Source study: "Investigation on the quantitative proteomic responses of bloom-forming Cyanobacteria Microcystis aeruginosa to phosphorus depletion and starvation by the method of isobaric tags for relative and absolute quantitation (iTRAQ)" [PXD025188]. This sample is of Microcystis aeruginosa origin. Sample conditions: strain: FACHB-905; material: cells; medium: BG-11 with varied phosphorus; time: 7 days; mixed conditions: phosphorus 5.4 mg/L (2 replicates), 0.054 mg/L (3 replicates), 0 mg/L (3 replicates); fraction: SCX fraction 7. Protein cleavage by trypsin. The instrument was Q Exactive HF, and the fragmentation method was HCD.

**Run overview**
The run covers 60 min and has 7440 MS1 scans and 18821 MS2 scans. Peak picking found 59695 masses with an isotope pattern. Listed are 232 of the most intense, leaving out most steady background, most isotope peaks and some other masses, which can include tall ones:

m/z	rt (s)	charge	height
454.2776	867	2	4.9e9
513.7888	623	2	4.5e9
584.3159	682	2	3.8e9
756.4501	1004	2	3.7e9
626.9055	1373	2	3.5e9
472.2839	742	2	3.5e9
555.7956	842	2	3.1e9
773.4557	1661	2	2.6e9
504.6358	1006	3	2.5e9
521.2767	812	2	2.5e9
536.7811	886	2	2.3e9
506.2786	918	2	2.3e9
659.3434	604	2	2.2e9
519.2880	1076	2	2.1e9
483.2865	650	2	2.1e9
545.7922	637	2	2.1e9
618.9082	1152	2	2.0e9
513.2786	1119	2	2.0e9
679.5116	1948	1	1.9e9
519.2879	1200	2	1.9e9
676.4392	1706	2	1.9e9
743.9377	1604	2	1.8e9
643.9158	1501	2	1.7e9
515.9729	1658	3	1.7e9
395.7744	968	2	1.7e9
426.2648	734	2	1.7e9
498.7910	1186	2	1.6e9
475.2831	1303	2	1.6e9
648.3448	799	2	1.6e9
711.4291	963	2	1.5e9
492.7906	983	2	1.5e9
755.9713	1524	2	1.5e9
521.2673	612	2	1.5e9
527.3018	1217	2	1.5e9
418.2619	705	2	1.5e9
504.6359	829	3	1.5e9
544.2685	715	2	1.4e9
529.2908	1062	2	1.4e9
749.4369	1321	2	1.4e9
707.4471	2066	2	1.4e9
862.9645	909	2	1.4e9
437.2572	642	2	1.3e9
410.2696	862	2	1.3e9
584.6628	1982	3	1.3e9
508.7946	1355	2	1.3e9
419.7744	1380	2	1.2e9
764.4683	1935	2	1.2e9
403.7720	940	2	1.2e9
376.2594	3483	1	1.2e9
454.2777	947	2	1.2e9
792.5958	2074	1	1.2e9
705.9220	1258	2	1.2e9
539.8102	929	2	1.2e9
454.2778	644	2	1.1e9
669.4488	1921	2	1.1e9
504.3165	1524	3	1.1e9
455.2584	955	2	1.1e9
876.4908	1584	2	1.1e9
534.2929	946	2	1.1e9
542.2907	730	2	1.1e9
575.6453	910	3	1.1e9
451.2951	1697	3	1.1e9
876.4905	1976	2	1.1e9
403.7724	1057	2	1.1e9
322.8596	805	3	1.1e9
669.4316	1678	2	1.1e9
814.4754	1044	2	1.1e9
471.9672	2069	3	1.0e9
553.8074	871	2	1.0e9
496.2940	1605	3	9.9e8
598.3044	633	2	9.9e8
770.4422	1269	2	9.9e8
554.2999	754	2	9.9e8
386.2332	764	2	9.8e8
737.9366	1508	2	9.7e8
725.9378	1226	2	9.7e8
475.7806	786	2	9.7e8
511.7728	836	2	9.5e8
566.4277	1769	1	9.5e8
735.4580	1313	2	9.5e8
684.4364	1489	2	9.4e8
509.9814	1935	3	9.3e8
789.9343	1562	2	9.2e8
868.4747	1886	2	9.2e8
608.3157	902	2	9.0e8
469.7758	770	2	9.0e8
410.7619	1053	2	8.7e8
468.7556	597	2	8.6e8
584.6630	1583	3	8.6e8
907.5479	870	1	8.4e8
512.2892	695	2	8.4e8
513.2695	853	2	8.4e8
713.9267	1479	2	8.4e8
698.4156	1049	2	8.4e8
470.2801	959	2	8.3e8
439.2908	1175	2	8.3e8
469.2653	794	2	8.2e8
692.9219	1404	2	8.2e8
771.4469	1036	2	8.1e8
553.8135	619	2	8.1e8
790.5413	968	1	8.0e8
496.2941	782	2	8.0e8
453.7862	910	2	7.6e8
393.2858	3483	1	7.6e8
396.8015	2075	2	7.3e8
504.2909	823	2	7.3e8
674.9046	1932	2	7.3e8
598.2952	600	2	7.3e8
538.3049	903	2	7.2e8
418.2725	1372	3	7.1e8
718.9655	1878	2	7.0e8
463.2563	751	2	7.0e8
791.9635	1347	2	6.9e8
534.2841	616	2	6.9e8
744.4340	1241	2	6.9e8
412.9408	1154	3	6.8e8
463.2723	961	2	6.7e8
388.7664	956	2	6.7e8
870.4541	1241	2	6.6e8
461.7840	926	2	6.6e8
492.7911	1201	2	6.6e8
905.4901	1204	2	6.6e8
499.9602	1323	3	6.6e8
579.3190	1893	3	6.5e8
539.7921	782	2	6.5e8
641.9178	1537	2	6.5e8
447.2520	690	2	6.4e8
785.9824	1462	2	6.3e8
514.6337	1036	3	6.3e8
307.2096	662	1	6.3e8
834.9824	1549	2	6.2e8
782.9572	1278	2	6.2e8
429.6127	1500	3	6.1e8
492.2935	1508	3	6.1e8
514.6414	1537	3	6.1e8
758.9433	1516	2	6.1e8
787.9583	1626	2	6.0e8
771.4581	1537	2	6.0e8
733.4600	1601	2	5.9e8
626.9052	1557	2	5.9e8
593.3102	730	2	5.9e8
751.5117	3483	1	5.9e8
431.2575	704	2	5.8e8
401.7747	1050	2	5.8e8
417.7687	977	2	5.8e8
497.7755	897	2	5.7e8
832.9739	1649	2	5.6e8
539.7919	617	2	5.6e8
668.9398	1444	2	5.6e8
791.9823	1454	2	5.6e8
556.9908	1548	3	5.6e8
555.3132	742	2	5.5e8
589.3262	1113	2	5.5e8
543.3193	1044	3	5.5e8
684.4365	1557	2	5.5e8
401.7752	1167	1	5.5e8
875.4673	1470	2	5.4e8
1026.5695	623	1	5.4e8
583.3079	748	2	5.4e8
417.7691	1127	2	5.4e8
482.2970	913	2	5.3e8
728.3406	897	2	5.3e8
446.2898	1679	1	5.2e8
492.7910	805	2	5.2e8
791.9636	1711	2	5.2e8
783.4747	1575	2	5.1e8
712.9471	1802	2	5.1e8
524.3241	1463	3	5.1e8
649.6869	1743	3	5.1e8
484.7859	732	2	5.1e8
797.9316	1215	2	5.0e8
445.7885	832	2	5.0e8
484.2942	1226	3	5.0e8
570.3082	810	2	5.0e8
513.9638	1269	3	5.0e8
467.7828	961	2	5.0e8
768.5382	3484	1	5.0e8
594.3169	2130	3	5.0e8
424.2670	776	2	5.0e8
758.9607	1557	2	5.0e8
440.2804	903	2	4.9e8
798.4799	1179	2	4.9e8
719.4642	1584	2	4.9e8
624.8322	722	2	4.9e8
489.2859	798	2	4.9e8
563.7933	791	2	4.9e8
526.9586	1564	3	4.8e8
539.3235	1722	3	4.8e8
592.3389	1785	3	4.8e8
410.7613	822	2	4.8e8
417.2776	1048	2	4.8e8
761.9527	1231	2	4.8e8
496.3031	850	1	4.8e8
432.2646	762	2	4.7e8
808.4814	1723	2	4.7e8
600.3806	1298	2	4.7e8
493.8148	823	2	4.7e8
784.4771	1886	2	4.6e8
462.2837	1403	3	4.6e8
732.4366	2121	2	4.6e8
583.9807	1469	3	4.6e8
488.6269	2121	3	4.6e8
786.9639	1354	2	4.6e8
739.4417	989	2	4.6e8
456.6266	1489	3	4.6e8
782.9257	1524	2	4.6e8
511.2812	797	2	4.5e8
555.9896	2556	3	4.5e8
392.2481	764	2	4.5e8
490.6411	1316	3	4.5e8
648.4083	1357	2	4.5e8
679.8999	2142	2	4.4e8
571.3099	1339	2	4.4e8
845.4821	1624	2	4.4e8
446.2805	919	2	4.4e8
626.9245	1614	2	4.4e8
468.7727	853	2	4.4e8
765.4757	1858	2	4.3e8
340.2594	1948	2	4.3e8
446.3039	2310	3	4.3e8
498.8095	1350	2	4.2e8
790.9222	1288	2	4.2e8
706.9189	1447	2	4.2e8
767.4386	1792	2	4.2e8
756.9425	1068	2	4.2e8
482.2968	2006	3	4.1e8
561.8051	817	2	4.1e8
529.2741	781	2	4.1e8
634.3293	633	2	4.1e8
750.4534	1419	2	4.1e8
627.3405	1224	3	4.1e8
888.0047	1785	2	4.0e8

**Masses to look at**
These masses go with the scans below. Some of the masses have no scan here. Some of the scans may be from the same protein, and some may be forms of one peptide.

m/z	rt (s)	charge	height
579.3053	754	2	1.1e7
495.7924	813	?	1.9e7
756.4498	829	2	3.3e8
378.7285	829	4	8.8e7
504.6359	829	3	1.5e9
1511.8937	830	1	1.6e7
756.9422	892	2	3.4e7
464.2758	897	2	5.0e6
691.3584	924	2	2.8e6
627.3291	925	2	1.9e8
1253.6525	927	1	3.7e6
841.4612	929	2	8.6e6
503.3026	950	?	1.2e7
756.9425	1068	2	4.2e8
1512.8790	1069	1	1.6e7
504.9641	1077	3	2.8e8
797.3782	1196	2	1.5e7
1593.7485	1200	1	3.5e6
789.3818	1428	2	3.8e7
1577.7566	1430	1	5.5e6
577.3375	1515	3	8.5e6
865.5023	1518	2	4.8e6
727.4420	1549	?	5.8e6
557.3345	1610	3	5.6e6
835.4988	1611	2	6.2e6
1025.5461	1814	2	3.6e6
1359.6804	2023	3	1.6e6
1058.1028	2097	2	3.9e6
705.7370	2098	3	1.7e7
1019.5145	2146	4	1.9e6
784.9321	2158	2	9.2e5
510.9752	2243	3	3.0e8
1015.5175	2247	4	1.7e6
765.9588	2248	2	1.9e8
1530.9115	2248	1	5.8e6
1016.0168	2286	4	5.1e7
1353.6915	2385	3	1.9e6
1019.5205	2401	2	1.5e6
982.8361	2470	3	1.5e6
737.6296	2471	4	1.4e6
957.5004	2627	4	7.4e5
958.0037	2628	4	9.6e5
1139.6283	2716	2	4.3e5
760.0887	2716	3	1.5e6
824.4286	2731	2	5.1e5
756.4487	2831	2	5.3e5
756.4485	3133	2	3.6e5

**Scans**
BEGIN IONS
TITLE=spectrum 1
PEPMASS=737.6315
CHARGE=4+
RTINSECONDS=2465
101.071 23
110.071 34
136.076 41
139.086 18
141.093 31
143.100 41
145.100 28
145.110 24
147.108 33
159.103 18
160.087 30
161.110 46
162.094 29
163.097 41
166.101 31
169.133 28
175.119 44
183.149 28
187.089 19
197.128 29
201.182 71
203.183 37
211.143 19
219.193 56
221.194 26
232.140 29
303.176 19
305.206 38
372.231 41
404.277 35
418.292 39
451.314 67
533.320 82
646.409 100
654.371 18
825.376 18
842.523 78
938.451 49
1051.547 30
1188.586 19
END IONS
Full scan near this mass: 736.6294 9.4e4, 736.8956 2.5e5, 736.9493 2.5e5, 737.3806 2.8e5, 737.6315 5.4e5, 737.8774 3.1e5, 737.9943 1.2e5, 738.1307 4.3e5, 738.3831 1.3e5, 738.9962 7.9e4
ID: (+304.21)-VEIPVIASGGAGNC(+57.02)QHIYEALTEGR selected as M+2 0.80 or (+304.21)-VEIPVIASGGAGN(+0.98)C(+57.02)QHIYEALTEGR selected as M+1 0.05
Deamidation and a 13C precursor both add about 1 Da.
Labelled peaks, taking the likeliest candidate:
mz,ion
175.119,y1
232.140,y2
938.451,y8
1051.547,y9
1188.586,y10
404.277,b1
533.320,b2
646.409,b3
842.523,b5
101.071,imm Q
110.071,imm H
136.076,imm Y

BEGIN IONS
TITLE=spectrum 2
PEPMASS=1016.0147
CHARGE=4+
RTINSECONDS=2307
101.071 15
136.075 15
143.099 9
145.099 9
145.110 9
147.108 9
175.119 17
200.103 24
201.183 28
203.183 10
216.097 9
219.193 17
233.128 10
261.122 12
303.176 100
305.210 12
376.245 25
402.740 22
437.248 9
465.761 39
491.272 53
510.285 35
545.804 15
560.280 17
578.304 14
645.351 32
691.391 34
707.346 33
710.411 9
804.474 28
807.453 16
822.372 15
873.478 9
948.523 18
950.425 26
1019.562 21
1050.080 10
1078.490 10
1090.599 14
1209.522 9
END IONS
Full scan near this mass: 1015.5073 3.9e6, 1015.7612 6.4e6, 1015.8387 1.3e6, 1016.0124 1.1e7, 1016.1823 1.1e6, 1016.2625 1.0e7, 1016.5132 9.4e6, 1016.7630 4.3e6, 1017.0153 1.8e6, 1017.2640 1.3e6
ID: (+304.21)-AN(+0.98)SLISGAAQAVYNK(+304.21)YPYTTQMQGANFAADQR selected as M+2 0.70
Labelled peaks:
mz,ion
175.119,y1
303.176,y2
560.280,y5
707.346,y6
376.245,b1
491.272,b2
578.304,b3
691.391,b4
804.474,b5
948.523,b7
1019.562,b8
1090.599,b9
200.103,internal-AQ
216.097,internal-SGA
233.128,internal-YP-CO
261.122,internal-YP
710.411,internal-YNK(+304.21)
873.478,internal-YNK(+304.21)Y
101.071,imm Q
136.075,imm Y
305.210,intact tag

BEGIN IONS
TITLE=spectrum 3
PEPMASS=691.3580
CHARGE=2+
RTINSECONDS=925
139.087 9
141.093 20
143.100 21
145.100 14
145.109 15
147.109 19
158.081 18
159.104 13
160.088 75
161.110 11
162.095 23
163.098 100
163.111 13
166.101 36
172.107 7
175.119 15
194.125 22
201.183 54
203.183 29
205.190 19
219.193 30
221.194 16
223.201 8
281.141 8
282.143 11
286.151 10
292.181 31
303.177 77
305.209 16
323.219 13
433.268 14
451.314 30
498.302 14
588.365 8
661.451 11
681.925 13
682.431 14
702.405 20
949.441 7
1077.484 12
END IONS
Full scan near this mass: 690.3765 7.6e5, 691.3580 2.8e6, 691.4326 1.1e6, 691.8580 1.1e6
ID: (+304.21)-QGANFAADQR 0.60
Labelled peaks:
mz,ion
175.119,y1
303.177,y2
949.441,y9
433.268,b1
286.151,y2-NH3

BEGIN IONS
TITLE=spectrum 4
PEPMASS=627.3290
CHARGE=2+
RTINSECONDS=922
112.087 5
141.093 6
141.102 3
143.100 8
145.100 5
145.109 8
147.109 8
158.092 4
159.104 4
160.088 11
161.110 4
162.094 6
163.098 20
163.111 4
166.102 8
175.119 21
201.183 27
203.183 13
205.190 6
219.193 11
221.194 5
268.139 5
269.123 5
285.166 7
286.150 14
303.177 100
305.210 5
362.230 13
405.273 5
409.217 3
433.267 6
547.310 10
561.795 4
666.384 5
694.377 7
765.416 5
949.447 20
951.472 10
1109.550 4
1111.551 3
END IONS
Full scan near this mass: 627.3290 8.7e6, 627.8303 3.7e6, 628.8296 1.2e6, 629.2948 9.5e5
ID: (+304.21)-GANFAADQR 0.99
Labelled peaks:
mz,ion
175.119,y1
303.177,y2
362.230,b1
433.267,b2
547.310,b3
694.377,b4
765.416,b5
951.472,b7
158.092,y1-NH3
285.166,y2-H2O
286.150,y2-NH3
405.273,a2
666.384,a4
112.087,imm R-NH3
305.210,intact tag

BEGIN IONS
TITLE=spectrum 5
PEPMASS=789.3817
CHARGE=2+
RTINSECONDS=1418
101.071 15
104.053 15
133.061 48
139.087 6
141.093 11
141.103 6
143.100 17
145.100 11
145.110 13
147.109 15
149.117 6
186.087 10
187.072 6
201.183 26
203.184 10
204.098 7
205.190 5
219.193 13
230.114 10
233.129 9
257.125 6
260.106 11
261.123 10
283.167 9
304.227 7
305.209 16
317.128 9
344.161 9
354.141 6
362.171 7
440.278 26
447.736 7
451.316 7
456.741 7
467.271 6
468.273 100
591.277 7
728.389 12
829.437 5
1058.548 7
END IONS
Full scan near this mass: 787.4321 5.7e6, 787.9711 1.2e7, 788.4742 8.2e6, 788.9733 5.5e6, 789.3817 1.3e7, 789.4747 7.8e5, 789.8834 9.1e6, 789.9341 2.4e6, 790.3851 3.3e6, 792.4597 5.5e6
ID: (+304.21)-YPYTTQMQGAN 0.99
Labelled peaks:
mz,ion
133.061,y1
204.098,y2
261.123,y3
468.273,b1
728.389,b3
829.437,b4
1058.548,b6
186.087,y2-H2O
187.072,y2-NH3
440.278,a1
230.114,internal-TQ
257.125,internal-QGA
260.106,internal-QM
317.128,internal-MQG
344.161,internal-PYT-H2O
362.171,internal-PYT
591.277,internal-PYTTQ
101.071,imm Q
104.053,imm M

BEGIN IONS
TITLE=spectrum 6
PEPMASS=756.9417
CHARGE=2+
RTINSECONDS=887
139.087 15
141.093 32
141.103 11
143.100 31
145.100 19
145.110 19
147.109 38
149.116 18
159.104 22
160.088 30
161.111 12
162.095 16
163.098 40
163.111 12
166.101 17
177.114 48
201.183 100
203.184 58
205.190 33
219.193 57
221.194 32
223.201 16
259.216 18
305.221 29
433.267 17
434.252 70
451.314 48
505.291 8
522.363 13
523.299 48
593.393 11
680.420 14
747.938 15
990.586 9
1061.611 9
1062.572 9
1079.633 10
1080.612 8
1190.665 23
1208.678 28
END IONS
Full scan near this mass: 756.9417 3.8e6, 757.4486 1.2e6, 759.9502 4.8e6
ID: (+304.21)-Q(+0.98)ASAGLSAAK(+304.21) 0.99
Labelled peaks:
mz,ion
451.314,y1
522.363,y2
593.393,y3
680.420,y4
1079.633,y9
434.252,b1
505.291,b2
1062.572,b9
990.586,y8-H2O
1061.611,y9-H2O
747.938,precursor-H2O++

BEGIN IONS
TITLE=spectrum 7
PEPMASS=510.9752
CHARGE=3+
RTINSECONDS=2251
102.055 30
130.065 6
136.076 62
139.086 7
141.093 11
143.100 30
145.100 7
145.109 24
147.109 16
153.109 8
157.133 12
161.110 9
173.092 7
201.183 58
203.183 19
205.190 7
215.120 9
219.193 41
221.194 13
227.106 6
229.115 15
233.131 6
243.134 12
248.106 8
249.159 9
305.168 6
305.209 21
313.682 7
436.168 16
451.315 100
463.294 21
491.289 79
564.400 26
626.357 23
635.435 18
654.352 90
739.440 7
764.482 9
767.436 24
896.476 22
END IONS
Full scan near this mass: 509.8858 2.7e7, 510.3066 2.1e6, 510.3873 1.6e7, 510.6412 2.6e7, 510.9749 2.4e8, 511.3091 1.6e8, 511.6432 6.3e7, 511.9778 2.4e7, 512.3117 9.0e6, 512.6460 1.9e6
ID: (+304.21)-WYIEALK(+304.21) 0.99
Labelled peaks:
mz,ion
451.315,y1
564.400,y2
635.435,y3
764.482,y4
491.289,b1
654.352,b2
767.436,b3
896.476,b4
463.294,a1
626.357,a2
739.440,a3
243.134,internal-IE
102.055,imm E
136.076,imm Y
305.209,intact tag

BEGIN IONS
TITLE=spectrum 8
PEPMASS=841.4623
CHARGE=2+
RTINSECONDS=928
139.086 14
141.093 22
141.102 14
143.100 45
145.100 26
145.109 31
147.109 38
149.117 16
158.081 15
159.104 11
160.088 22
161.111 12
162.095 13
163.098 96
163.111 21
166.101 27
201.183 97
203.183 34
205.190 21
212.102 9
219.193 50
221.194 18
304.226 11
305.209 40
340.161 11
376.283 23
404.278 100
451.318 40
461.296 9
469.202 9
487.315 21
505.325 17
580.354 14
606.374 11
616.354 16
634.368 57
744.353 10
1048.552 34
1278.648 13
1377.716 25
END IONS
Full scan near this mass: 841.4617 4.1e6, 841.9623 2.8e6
ID: (+304.21)-VTEPNQEEK(+304.21) 0.99
Labelled peaks:
mz,ion
451.318,y1
580.354,y2
1048.552,y6
1278.648,y8
404.278,b1
505.325,b2
634.368,b3
487.315,b2-H2O
616.354,b3-H2O
376.283,a1
606.374,a3
340.161,internal-PNQ
469.202,internal-EPNQ
305.209,intact tag

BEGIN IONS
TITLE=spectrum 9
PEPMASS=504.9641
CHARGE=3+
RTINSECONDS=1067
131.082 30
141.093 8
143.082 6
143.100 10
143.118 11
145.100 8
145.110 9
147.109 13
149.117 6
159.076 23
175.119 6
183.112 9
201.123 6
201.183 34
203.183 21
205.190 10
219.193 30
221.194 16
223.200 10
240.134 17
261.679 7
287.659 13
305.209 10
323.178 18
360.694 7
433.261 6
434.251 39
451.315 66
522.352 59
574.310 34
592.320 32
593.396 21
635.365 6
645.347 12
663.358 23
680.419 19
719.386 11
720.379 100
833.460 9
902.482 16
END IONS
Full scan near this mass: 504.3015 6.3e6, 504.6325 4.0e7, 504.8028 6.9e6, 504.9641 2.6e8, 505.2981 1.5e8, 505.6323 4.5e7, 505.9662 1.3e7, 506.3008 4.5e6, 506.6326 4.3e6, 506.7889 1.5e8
Same neutral mass as scan 6, at another charge, but 3 min later. Shared peaks include scan 6's b1, y1, y2 and y4.
ID: (+304.21)-Q(+0.98)ASAGLSAAK(+304.21) 0.99
Labelled peaks:
mz,ion
451.315,y1
522.352,y2
261.679,y2++
680.419,y4
434.251,b1
592.320,b3
663.358,b4
720.379,b5
833.460,b6
574.310,b3-H2O
645.347,b4-H2O
902.482,b7-H2O
635.365,a4
131.082,internal-AS-CO
143.082,internal-AA
159.076,internal-AS
183.112,internal-LS-H2O
201.123,internal-LS
305.209,intact tag

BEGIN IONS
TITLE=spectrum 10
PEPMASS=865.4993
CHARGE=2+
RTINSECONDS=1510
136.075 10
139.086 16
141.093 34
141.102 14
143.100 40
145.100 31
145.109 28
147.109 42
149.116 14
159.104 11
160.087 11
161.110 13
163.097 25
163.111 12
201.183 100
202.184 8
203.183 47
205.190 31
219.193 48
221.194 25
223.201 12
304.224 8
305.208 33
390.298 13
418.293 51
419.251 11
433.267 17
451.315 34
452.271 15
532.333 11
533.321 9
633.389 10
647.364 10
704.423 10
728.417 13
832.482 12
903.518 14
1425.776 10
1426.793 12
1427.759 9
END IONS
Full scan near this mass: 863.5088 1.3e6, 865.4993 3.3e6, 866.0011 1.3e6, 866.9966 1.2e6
ID: (+304.21)-ISGAAQAVYNK(+304.21) 0.99
Labelled peaks:
mz,ion
451.315,y1
728.417,y3
418.293,b1
633.389,b4
704.423,b5
832.482,b6
903.518,b7
390.298,a1
136.075,imm Y

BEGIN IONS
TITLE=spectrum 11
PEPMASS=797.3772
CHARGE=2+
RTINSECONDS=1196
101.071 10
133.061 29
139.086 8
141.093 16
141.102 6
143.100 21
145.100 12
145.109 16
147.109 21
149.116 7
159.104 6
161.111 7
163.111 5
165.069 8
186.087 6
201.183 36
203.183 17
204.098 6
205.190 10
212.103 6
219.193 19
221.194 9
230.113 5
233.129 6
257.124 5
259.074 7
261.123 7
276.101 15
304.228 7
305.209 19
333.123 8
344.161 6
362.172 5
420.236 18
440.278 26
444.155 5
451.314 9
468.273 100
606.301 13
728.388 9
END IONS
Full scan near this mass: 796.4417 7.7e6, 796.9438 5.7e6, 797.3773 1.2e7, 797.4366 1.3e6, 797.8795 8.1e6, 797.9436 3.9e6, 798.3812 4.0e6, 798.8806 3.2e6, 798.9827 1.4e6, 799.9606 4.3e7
Against scan 5, this peptide measures about 15.99 Da heavier. Shared peaks include scan 5's b1, b3, y1, y2 and y3.
ID: (+304.21)-YPYTTQM(+15.99)QGAN 0.99
Labelled peaks:
mz,ion
133.061,y1
204.098,y2
261.123,y3
468.273,b1
728.388,b3
186.087,y2-H2O
440.278,a1
257.124,internal-QGA
333.123,internal-M(+15.99)QG
344.161,internal-PYT-H2O
362.172,internal-PYT
101.071,imm Q

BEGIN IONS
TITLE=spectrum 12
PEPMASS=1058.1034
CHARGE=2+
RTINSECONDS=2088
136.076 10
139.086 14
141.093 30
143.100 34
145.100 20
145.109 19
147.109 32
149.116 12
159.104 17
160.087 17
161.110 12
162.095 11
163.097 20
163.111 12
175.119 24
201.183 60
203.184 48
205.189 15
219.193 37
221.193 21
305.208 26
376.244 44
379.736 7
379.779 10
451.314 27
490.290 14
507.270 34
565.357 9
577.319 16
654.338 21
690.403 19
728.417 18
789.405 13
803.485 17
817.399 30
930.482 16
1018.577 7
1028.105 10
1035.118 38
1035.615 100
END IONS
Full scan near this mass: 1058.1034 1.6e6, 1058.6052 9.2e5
Against scan 10, the neutral mass is about 385.21 Da heavier. The peaks in common include scan 10's y1 and y3. Moved by the same mass: that scan's b1 to 803.485 (b5 here), b4 to 1018.577 (b8 here).
ID: (+304.21)-ANSLISGAAQAVYNK(+304.21) 0.99
Labelled peaks:
mz,ion
451.314,y1
565.357,y2
728.417,y3
376.244,b1
490.290,b2
577.319,b3
690.403,b4
803.485,b5
1018.577,b8
136.076,imm Y
305.208,intact tag

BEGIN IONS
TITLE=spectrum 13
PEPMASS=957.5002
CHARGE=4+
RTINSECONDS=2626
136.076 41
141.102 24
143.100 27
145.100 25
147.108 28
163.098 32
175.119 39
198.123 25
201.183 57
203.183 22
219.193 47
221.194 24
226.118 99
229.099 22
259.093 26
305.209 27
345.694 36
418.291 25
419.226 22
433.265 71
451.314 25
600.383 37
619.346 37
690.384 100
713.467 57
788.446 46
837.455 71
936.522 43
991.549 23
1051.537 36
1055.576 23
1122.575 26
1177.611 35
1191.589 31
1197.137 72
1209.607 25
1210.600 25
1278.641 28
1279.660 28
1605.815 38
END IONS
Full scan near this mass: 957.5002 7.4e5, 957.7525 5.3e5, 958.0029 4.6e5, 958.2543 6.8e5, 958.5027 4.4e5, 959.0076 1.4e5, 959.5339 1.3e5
ID: (+304.21)-QWAFVDASPQPEEK(+304.21)PMVTGEYDLGALIAR 0.99
Labelled peaks:
mz,ion
175.119,y1
600.383,y6
713.467,y7
991.549,y9
1177.611,y11
1278.641,y12
1605.815,y15
1197.137,y19++
433.265,b1
619.346,b2
690.384,b3
837.455,b4
936.522,b5
1051.537,b6
1122.575,b7
1209.607,b8
1191.589,b8-H2O
198.123,internal-PQ-CO
226.118,internal-PQ
229.099,internal-PM
259.093,internal-EE
136.076,imm Y
305.209,intact tag
1210.600,b8 isotope

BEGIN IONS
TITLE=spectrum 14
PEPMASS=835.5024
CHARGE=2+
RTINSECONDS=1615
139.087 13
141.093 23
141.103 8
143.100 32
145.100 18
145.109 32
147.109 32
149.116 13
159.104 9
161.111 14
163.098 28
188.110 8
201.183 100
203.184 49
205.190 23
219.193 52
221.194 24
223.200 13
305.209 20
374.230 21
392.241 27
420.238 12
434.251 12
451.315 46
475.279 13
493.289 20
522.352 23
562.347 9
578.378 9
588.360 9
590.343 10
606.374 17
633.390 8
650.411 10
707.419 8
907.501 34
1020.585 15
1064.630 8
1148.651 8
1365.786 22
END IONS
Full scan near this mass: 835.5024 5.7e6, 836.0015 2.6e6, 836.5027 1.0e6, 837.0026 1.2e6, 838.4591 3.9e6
ID: (+304.21)-STITEALQAK(+304.21) 0.99
Labelled peaks:
mz,ion
451.315,y1
522.352,y2
650.411,y3
1064.630,y7
392.241,b1
493.289,b2
606.374,b3
707.419,b4
907.501,b6
1020.585,b7
1148.651,b8
633.390,y3-NH3
475.279,b2-H2O
588.360,b3-H2O
578.378,a3
305.209,intact tag

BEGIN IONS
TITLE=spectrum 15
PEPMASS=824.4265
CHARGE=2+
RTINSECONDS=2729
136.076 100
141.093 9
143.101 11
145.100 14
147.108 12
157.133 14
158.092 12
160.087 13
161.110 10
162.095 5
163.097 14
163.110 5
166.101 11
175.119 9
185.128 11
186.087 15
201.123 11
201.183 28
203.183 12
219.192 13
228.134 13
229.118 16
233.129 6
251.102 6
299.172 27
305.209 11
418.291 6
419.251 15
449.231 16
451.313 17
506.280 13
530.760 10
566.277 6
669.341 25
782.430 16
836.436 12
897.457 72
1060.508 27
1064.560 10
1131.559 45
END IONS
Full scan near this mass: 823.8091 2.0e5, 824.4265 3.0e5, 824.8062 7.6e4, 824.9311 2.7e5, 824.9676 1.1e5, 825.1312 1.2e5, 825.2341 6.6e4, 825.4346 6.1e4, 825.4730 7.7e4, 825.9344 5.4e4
ID: (+304.21)-NSYIDYAINALS 0.99
Labelled peaks:
mz,ion
419.251,b1
506.280,b2
669.341,b3
782.430,b4
897.457,b5
1060.508,b6
1131.559,b7
201.123,y2-H2O
157.133,internal-AI-CO
185.128,internal-AI
136.076,imm Y
305.209,intact tag

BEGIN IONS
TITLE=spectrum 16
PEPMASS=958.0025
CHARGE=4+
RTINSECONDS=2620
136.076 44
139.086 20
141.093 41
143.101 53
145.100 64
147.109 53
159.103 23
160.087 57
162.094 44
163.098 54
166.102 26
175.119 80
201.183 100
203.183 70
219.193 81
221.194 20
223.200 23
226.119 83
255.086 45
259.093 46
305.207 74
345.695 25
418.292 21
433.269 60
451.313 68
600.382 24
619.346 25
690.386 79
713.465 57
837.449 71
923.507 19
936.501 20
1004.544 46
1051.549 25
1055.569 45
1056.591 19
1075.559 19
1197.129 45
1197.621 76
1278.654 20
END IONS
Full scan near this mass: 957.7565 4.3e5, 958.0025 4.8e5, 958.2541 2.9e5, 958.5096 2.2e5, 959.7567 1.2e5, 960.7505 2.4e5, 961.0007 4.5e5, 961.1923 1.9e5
ID: (+304.21)-QWAFVDASPQPEEK(+304.21)PMVTGEYDLGALIAR selected as M+2 0.85
Labelled peaks:
mz,ion
175.119,y1
600.382,y6
713.465,y7
1278.654,y12
1197.129,y19++
433.269,b1
619.346,b2
690.386,b3
837.449,b4
1051.549,b6
1075.559,y17-NH3++
136.076,imm Y
1197.621,y19++ isotope

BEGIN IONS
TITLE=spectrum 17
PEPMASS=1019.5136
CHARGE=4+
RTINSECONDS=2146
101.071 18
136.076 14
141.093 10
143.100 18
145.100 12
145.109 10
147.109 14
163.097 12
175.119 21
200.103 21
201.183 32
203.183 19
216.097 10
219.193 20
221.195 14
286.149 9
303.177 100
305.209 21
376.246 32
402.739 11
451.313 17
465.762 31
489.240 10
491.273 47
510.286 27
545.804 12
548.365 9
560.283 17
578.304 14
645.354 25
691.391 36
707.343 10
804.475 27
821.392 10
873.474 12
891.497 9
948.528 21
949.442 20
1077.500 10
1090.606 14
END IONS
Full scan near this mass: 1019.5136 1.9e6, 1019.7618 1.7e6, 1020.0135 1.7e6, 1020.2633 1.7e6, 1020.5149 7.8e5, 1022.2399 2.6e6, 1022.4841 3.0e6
ID: (+304.21)-AN(+0.98)SLISGAAQAVYNK(+304.21)YPYTTQM(+15.99)QGANFAADQR 0.99
Labelled peaks:
mz,ion
175.119,y1
303.177,y2
489.240,y4
560.283,y5
707.343,y6
821.392,y7
949.442,y9
1077.500,y10
376.246,b1
491.273,b2
578.304,b3
691.391,b4
804.475,b5
891.497,b6
948.528,b7
1090.606,b9
286.149,y2-NH3
200.103,internal-AQ
216.097,internal-SGA
873.474,internal-YNK(+304.21)Y
101.071,imm Q
136.076,imm Y
305.209,intact tag

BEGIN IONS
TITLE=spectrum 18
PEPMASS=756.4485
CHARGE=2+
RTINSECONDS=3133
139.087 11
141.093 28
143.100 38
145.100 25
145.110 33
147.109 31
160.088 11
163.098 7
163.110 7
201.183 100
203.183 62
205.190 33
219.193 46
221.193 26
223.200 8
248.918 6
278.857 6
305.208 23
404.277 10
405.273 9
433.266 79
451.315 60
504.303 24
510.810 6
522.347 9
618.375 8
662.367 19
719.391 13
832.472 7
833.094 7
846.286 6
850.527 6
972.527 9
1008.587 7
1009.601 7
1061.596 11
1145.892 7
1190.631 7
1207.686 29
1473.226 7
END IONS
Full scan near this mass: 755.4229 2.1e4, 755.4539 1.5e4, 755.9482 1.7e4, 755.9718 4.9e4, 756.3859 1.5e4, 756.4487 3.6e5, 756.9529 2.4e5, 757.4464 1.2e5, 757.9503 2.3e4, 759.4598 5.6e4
Against scan 6, the neutral mass is about 0.99 Da lighter. The peaks in common include scan 6's y1. Shifted by that mass: scan 6's b1 to 433.266, b2 to 504.303, b9 to 1061.596.
ID: (+304.21)-QASAGLSAAK(+304.21) 0.99
Labelled peaks:
mz,ion
451.315,y1
522.347,y2
850.527,y6
1008.587,y8
433.266,b1
504.303,b2
662.367,b4
719.391,b5
832.472,b6
1061.596,b9
972.527,b8-H2O
405.273,a1
305.208,intact tag

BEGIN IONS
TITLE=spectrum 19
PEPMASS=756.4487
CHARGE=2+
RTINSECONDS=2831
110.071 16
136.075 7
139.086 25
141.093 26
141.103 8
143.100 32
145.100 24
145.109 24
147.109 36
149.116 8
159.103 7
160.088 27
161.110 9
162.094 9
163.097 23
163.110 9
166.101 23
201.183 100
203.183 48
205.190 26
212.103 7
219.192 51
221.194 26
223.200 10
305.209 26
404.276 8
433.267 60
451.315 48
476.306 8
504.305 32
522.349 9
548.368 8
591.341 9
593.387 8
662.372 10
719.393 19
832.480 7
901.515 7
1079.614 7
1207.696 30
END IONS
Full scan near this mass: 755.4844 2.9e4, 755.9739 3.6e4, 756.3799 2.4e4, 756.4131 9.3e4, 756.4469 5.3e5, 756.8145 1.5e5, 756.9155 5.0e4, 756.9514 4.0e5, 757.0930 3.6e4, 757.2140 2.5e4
The same precursor as scan 18, but 5 min earlier. Recurring here: that scan's b1, b2, b4, b5, b6, y1 and y2.
ID: (+304.21)-QASAGLSAAK(+304.21) 0.99
Labelled peaks:
mz,ion
451.315,y1
522.349,y2
593.387,y3
433.267,b1
504.305,b2
591.341,b3
662.372,b4
719.393,b5
832.480,b6
476.306,a2
305.209,intact tag

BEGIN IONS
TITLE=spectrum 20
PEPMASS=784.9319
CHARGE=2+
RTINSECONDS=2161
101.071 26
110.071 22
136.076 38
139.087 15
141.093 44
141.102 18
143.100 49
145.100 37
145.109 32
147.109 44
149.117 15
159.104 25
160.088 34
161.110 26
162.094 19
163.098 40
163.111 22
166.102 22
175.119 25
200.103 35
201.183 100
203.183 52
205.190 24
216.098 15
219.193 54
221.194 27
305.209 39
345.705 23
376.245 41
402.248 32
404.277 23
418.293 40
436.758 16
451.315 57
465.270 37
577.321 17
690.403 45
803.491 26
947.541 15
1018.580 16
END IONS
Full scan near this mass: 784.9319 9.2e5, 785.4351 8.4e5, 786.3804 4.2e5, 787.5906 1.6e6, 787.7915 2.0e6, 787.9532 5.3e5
Relative to scan 12, the neutral mass is about 546.34 Da lighter. Recurring here: scan 12's b1, b3, b4, b5 and b8.
ID: (+304.21)-ANSLISGAAQAVY 0.99
Labelled peaks:
mz,ion
376.245,b1
577.321,b3
690.403,b4
803.491,b5
947.541,b7
1018.580,b8
101.071,imm Q
136.076,imm Y
305.209,intact tag

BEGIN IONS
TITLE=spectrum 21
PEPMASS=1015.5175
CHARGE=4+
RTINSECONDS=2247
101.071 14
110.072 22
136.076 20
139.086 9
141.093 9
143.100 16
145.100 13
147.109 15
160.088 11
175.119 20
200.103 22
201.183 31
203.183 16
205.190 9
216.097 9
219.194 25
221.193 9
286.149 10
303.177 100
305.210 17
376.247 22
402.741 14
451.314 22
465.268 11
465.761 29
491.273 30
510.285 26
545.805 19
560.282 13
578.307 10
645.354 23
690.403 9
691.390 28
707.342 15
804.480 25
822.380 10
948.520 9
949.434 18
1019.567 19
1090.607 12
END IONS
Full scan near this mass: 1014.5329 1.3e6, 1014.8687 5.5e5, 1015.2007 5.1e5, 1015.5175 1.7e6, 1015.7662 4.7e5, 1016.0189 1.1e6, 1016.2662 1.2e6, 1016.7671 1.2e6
Compared with scan 17, this peptide measures about 15.98 Da lighter. Recurring here: scan 17's b5, b7, b9, y1, y2, y5, y6 and y9.
ID: (+304.21)-AN(+0.98)SLISGAAQAVYNK(+304.21)YPYTTQMQGANFAADQR 0.90
Labelled peaks:
mz,ion
175.119,y1
303.177,y2
560.282,y5
707.342,y6
949.434,y9
376.247,b1
491.273,b2
578.307,b3
691.390,b4
804.480,b5
948.520,b7
1019.567,b8
1090.607,b9
286.149,y2-NH3
200.103,internal-AQ
216.097,internal-SGA
101.071,imm Q
136.076,imm Y
305.210,intact tag

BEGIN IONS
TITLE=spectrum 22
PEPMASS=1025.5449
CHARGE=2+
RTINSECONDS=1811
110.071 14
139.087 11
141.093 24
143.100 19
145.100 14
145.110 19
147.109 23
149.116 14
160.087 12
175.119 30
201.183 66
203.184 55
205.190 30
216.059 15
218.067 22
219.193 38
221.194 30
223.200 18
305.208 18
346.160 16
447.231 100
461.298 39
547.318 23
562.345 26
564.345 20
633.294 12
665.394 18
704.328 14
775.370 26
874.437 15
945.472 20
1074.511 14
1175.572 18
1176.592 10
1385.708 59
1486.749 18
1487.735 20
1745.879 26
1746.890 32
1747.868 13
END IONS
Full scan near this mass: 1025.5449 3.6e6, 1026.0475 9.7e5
ID: MK(+304.21)TPLTEAVAAADSQGR 0.99
Labelled peaks:
mz,ion
175.119,y1
447.231,y4
633.294,y6
704.328,y7
775.370,y8
874.437,y9
945.472,y10
1074.511,y11
1175.572,y12
1385.708,y14
1486.749,y15
564.345,b2
665.394,b3
547.318,b2-NH3

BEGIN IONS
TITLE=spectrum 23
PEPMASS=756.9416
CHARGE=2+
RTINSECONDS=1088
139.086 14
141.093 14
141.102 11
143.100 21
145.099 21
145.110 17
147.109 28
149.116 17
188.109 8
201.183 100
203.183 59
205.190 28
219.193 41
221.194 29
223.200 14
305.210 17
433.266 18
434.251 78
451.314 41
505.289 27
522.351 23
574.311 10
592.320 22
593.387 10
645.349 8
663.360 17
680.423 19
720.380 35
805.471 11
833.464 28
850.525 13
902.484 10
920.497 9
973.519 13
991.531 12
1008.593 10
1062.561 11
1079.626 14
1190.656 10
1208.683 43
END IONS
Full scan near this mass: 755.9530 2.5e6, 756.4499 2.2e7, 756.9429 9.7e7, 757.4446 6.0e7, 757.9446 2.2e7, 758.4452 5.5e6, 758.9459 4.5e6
Same precursor as scan 6, but 3 min later. Recurring here: that scan's b1, b2, b9, y1, y2, y3, y4 and y9.
ID: (+304.21)-Q(+0.98)ASAGLSAAK(+304.21) 0.99
Labelled peaks:
mz,ion
451.314,y1
522.351,y2
593.387,y3
680.423,y4
850.525,y6
1008.593,y8
1079.626,y9
434.251,b1
505.289,b2
592.320,b3
663.360,b4
720.380,b5
833.464,b6
920.497,b7
991.531,b8
1062.561,b9
574.311,b3-H2O
645.349,b4-H2O
902.484,b7-H2O
973.519,b8-H2O
805.471,a6
305.210,intact tag

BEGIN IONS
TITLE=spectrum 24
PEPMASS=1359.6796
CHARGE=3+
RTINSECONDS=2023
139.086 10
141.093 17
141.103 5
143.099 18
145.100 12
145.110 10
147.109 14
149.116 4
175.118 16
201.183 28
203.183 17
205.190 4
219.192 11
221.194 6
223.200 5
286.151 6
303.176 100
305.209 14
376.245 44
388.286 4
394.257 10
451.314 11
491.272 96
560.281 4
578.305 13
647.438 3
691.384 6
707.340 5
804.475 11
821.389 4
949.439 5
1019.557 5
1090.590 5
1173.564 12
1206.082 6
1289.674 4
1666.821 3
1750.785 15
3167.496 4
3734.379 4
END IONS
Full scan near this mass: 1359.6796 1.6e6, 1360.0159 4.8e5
ID: (+304.21)-AN(+0.98)SLISGAAQAVYNK(+304.21)YPYTTQM(+15.99)QGANFAADQR selected as M+2 0.90
Labelled peaks:
mz,ion
175.118,y1
303.176,y2
560.281,y5
707.340,y6
821.389,y7
949.439,y9
376.245,b1
491.272,b2
578.305,b3
691.384,b4
804.475,b5
1019.557,b8
1090.590,b9
1289.674,b11
286.151,y2-NH3
3167.496,y26-NH3
305.209,intact tag

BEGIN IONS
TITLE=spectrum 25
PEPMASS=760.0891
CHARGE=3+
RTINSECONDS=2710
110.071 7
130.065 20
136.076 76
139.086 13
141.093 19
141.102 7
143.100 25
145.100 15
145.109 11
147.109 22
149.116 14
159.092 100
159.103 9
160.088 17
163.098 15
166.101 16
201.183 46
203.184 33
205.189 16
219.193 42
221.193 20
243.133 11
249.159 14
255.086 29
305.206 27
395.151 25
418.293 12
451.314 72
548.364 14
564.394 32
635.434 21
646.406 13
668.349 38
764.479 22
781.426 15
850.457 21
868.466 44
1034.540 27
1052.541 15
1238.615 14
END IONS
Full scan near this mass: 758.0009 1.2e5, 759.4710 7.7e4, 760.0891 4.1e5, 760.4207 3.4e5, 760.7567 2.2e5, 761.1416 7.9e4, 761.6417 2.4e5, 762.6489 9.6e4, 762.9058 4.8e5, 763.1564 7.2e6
Against scan 7, the neutral mass is about 747.34 Da heavier. The peaks in common include that scan's y1, y2, y3 and y4. Shifted by that mass: scan 7's b1 to 1238.615 (b8 here).
ID: (+304.21)-TFDLSPSWYIEALK(+304.21) 0.99
Labelled peaks:
mz,ion
451.314,y1
564.394,y2
635.434,y3
764.479,y4
668.349,b3
781.426,b4
868.466,b5
1052.541,b7
1238.615,b8
850.457,b5-H2O
1034.540,b7-H2O
243.133,internal-IE
136.076,imm Y
159.092,imm W

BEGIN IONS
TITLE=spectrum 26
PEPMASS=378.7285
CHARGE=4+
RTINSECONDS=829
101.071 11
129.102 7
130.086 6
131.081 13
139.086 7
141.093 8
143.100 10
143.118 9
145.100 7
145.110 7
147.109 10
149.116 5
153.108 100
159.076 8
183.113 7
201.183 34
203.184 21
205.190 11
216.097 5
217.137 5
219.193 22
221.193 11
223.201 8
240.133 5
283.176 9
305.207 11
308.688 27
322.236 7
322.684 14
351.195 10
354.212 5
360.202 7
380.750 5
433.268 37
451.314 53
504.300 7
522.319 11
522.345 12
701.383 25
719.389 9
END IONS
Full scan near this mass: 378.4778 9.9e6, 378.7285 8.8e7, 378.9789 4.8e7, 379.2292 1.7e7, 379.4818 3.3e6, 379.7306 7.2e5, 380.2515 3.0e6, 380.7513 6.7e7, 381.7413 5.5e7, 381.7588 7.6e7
Same neutral mass as scan 19, in a different charge state, but 33 min earlier. Shared peaks include scan 19's b1, b2, b5 and y1.
ID: (+304.21)-QASAGLSAAK(+304.21) 0.90
Labelled peaks:
mz,ion
451.314,y1
433.268,b1
504.300,b2
719.389,b5
701.383,b5-H2O
216.097,internal-SAG
101.071,imm Q

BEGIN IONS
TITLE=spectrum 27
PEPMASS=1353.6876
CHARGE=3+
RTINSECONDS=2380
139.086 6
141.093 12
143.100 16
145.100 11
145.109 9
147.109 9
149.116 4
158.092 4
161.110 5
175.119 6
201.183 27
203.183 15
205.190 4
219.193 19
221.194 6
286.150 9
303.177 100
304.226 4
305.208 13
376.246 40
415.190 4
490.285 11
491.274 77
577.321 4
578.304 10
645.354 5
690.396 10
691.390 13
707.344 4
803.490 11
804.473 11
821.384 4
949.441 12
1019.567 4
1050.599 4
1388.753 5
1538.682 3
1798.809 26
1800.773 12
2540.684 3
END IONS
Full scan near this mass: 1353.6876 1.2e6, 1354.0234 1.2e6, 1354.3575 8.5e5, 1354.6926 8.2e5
The same neutral mass as scan 21, in a different charge state, but 2 min later. The peaks in common include scan 21's b3, b4, b5, b8, y1, y2, y6 and y9.
ID: (+304.21)-AN(+0.98)SLISGAAQAVYNK(+304.21)YPYTTQMQGANFAADQR 0.90
Labelled peaks:
mz,ion
175.119,y1
303.177,y2
707.344,y6
821.384,y7
949.441,y9
1538.682,y14
1798.809,y16
376.246,b1
491.274,b2
578.304,b3
691.390,b4
804.473,b5
1019.567,b8
1388.753,b12
158.092,y1-NH3
286.150,y2-NH3
305.208,intact tag

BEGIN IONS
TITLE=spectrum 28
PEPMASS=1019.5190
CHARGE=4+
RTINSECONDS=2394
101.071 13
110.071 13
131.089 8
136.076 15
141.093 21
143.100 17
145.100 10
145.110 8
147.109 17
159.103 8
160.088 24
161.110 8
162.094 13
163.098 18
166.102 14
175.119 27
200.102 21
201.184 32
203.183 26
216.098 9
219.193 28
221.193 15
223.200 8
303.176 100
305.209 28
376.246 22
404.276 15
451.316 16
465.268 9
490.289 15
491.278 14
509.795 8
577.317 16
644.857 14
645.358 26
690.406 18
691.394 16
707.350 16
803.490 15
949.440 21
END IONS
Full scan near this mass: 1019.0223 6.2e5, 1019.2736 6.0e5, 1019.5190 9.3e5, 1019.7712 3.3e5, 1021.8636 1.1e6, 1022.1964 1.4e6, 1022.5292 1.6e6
ID: (+304.21)-ANSLISGAAQAVYNK(+304.21)YPYTTQM(+15.99)QGANFAADQR selected as M+1 0.75 or (+304.21)-ANSLISGAAQAVYN(+0.98)K(+304.21)YPYTTQM(+15.99)QGANFAADQR 0.05
Deamidation and a 13C precursor both add about 1 Da.
Labelled peaks, taking the likeliest candidate:
mz,ion
175.119,y1
303.176,y2
707.350,y6
949.440,y9
376.246,b1
490.289,b2
577.317,b3
690.406,b4
803.490,b5
200.102,internal-GAA
216.098,internal-SGA
101.071,imm Q
136.076,imm Y
305.209,intact tag

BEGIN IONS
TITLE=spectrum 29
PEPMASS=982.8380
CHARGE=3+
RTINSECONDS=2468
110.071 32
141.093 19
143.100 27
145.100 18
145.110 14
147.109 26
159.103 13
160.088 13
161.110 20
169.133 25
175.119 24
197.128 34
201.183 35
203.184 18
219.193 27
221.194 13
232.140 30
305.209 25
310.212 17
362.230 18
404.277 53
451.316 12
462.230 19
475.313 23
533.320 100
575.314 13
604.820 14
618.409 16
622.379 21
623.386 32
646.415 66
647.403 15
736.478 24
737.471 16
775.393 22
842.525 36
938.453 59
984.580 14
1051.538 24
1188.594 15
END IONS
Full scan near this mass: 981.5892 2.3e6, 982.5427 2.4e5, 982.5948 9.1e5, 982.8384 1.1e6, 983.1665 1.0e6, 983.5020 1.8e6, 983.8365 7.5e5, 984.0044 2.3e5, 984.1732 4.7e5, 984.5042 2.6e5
ID: (+304.21)-VEIPVIASGGAGNC(+57.02)QHIYEALTEGR selected as M+1 0.80 or (+304.21)-VEIPVIASGGAGNC(+57.02)Q(+0.98)HIYEALTEGR 0.05
Labelled peaks, taking the likeliest candidate:
mz,ion
175.119,y1
232.140,y2
462.230,y4
575.314,y5
775.393,y7
938.453,y8
1051.538,y9
1188.594,y10
404.277,b1
533.320,b2
842.525,b5
618.409,a3
169.133,internal-PV-CO
197.128,internal-PV
310.212,internal-IPV
110.071,imm H
305.209,intact tag

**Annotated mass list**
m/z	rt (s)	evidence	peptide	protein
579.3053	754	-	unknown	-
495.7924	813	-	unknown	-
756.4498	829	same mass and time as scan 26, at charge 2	(+304.21)-QASAGLSAAK(+304.21)	cpcA1
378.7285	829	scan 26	(+304.21)-QASAGLSAAK(+304.21)	cpcA1
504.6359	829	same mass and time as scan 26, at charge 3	(+304.21)-QASAGLSAAK(+304.21)	cpcA1
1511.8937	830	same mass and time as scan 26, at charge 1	(+304.21)-QASAGLSAAK(+304.21)	cpcA1
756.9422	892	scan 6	(+304.21)-Q(+0.98)ASAGLSAAK(+304.21)	cpcA1
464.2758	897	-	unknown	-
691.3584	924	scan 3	(+304.21)-QGANFAADQR (uncertain)	cpcA1, if the peptide is right
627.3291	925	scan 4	(+304.21)-GANFAADQR	cpcA1
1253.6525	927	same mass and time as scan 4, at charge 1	(+304.21)-GANFAADQR	cpcA1
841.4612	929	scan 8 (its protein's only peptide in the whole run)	(+304.21)-VTEPNQEEK(+304.21)	clpB (rests on one peptide)
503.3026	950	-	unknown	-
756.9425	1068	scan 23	(+304.21)-Q(+0.98)ASAGLSAAK(+304.21)	cpcA1
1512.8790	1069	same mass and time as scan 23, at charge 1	(+304.21)-Q(+0.98)ASAGLSAAK(+304.21)	cpcA1
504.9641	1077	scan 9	(+304.21)-Q(+0.98)ASAGLSAAK(+304.21)	cpcA1
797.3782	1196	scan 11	(+304.21)-YPYTTQM(+15.99)QGAN	cpcA1
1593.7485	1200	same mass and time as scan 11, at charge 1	(+304.21)-YPYTTQM(+15.99)QGAN	cpcA1
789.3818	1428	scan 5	(+304.21)-YPYTTQMQGAN	cpcA1
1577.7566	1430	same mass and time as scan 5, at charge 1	(+304.21)-YPYTTQMQGAN	cpcA1
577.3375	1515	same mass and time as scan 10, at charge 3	(+304.21)-ISGAAQAVYNK(+304.21)	cpcA1
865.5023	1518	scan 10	(+304.21)-ISGAAQAVYNK(+304.21)	cpcA1
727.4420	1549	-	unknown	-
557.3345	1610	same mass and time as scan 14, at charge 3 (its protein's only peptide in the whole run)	(+304.21)-STITEALQAK(+304.21)	cysC (rests on one peptide)
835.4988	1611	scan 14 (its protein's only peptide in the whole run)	(+304.21)-STITEALQAK(+304.21)	cysC (rests on one peptide)
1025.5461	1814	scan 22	MK(+304.21)TPLTEAVAAADSQGR	cpcA1
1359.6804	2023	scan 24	(+304.21)-AN(+0.98)SLISGAAQAVYNK(+304.21)YPYTTQM(+15.99)QGANFAADQR selected as M+2	cpcA1
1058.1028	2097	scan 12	(+304.21)-ANSLISGAAQAVYNK(+304.21)	cpcA1
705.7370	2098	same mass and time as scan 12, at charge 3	(+304.21)-ANSLISGAAQAVYNK(+304.21)	cpcA1
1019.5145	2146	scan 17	(+304.21)-AN(+0.98)SLISGAAQAVYNK(+304.21)YPYTTQM(+15.99)QGANFAADQR	cpcA1
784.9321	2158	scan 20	(+304.21)-ANSLISGAAQAVY	cpcA1
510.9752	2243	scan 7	(+304.21)-WYIEALK(+304.21)	cpcA1
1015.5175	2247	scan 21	(+304.21)-AN(+0.98)SLISGAAQAVYNK(+304.21)YPYTTQMQGANFAADQR	cpcA1
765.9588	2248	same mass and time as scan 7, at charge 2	(+304.21)-WYIEALK(+304.21)	cpcA1
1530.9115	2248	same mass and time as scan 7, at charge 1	(+304.21)-WYIEALK(+304.21)	cpcA1
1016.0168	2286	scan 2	(+304.21)-AN(+0.98)SLISGAAQAVYNK(+304.21)YPYTTQMQGANFAADQR selected as M+2 (uncertain)	cpcA1, if the peptide is right
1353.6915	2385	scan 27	(+304.21)-AN(+0.98)SLISGAAQAVYNK(+304.21)YPYTTQMQGANFAADQR	cpcA1
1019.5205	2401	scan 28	(+304.21)-ANSLISGAAQAVYNK(+304.21)YPYTTQM(+15.99)QGANFAADQR selected as M+1 (uncertain)	cpcA1, if the peptide is right
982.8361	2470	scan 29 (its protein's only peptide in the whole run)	(+304.21)-VEIPVIASGGAGNC(+57.02)QHIYEALTEGR selected as M+1 (modification uncertain)	hisF (rests on one peptide)
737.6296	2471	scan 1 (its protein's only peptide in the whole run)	(+304.21)-VEIPVIASGGAGNC(+57.02)QHIYEALTEGR selected as M+2 (uncertain)	hisF (rests on one peptide)
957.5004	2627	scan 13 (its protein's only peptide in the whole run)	(+304.21)-QWAFVDASPQPEEK(+304.21)PMVTGEYDLGALIAR	kaiC (rests on one peptide)
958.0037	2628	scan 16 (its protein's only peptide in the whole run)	(+304.21)-QWAFVDASPQPEEK(+304.21)PMVTGEYDLGALIAR selected as M+2	kaiC (rests on one peptide)
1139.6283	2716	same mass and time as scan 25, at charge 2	(+304.21)-TFDLSPSWYIEALK(+304.21)	cpcA1
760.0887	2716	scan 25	(+304.21)-TFDLSPSWYIEALK(+304.21)	cpcA1
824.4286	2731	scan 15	(+304.21)-NSYIDYAINALS	cpcA1
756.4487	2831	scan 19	(+304.21)-QASAGLSAAK(+304.21)	cpcA1
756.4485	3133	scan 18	(+304.21)-QASAGLSAAK(+304.21)	cpcA1

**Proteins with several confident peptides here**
- Scans 4, 5, 6, 7, 9, 10, 11, 12, 15, 17, 18, 19, 20, 21, 22, 23, 24, 25, 26 and 27: 11 peptides of Phycocyanin alpha subunit (cpcA1, B0JHB6). These scans cover residues 1-17, 33-42, 48-79, 121-134 and 151-162 of its 162 residues. Scans 2, 3 and 28 may belong here too.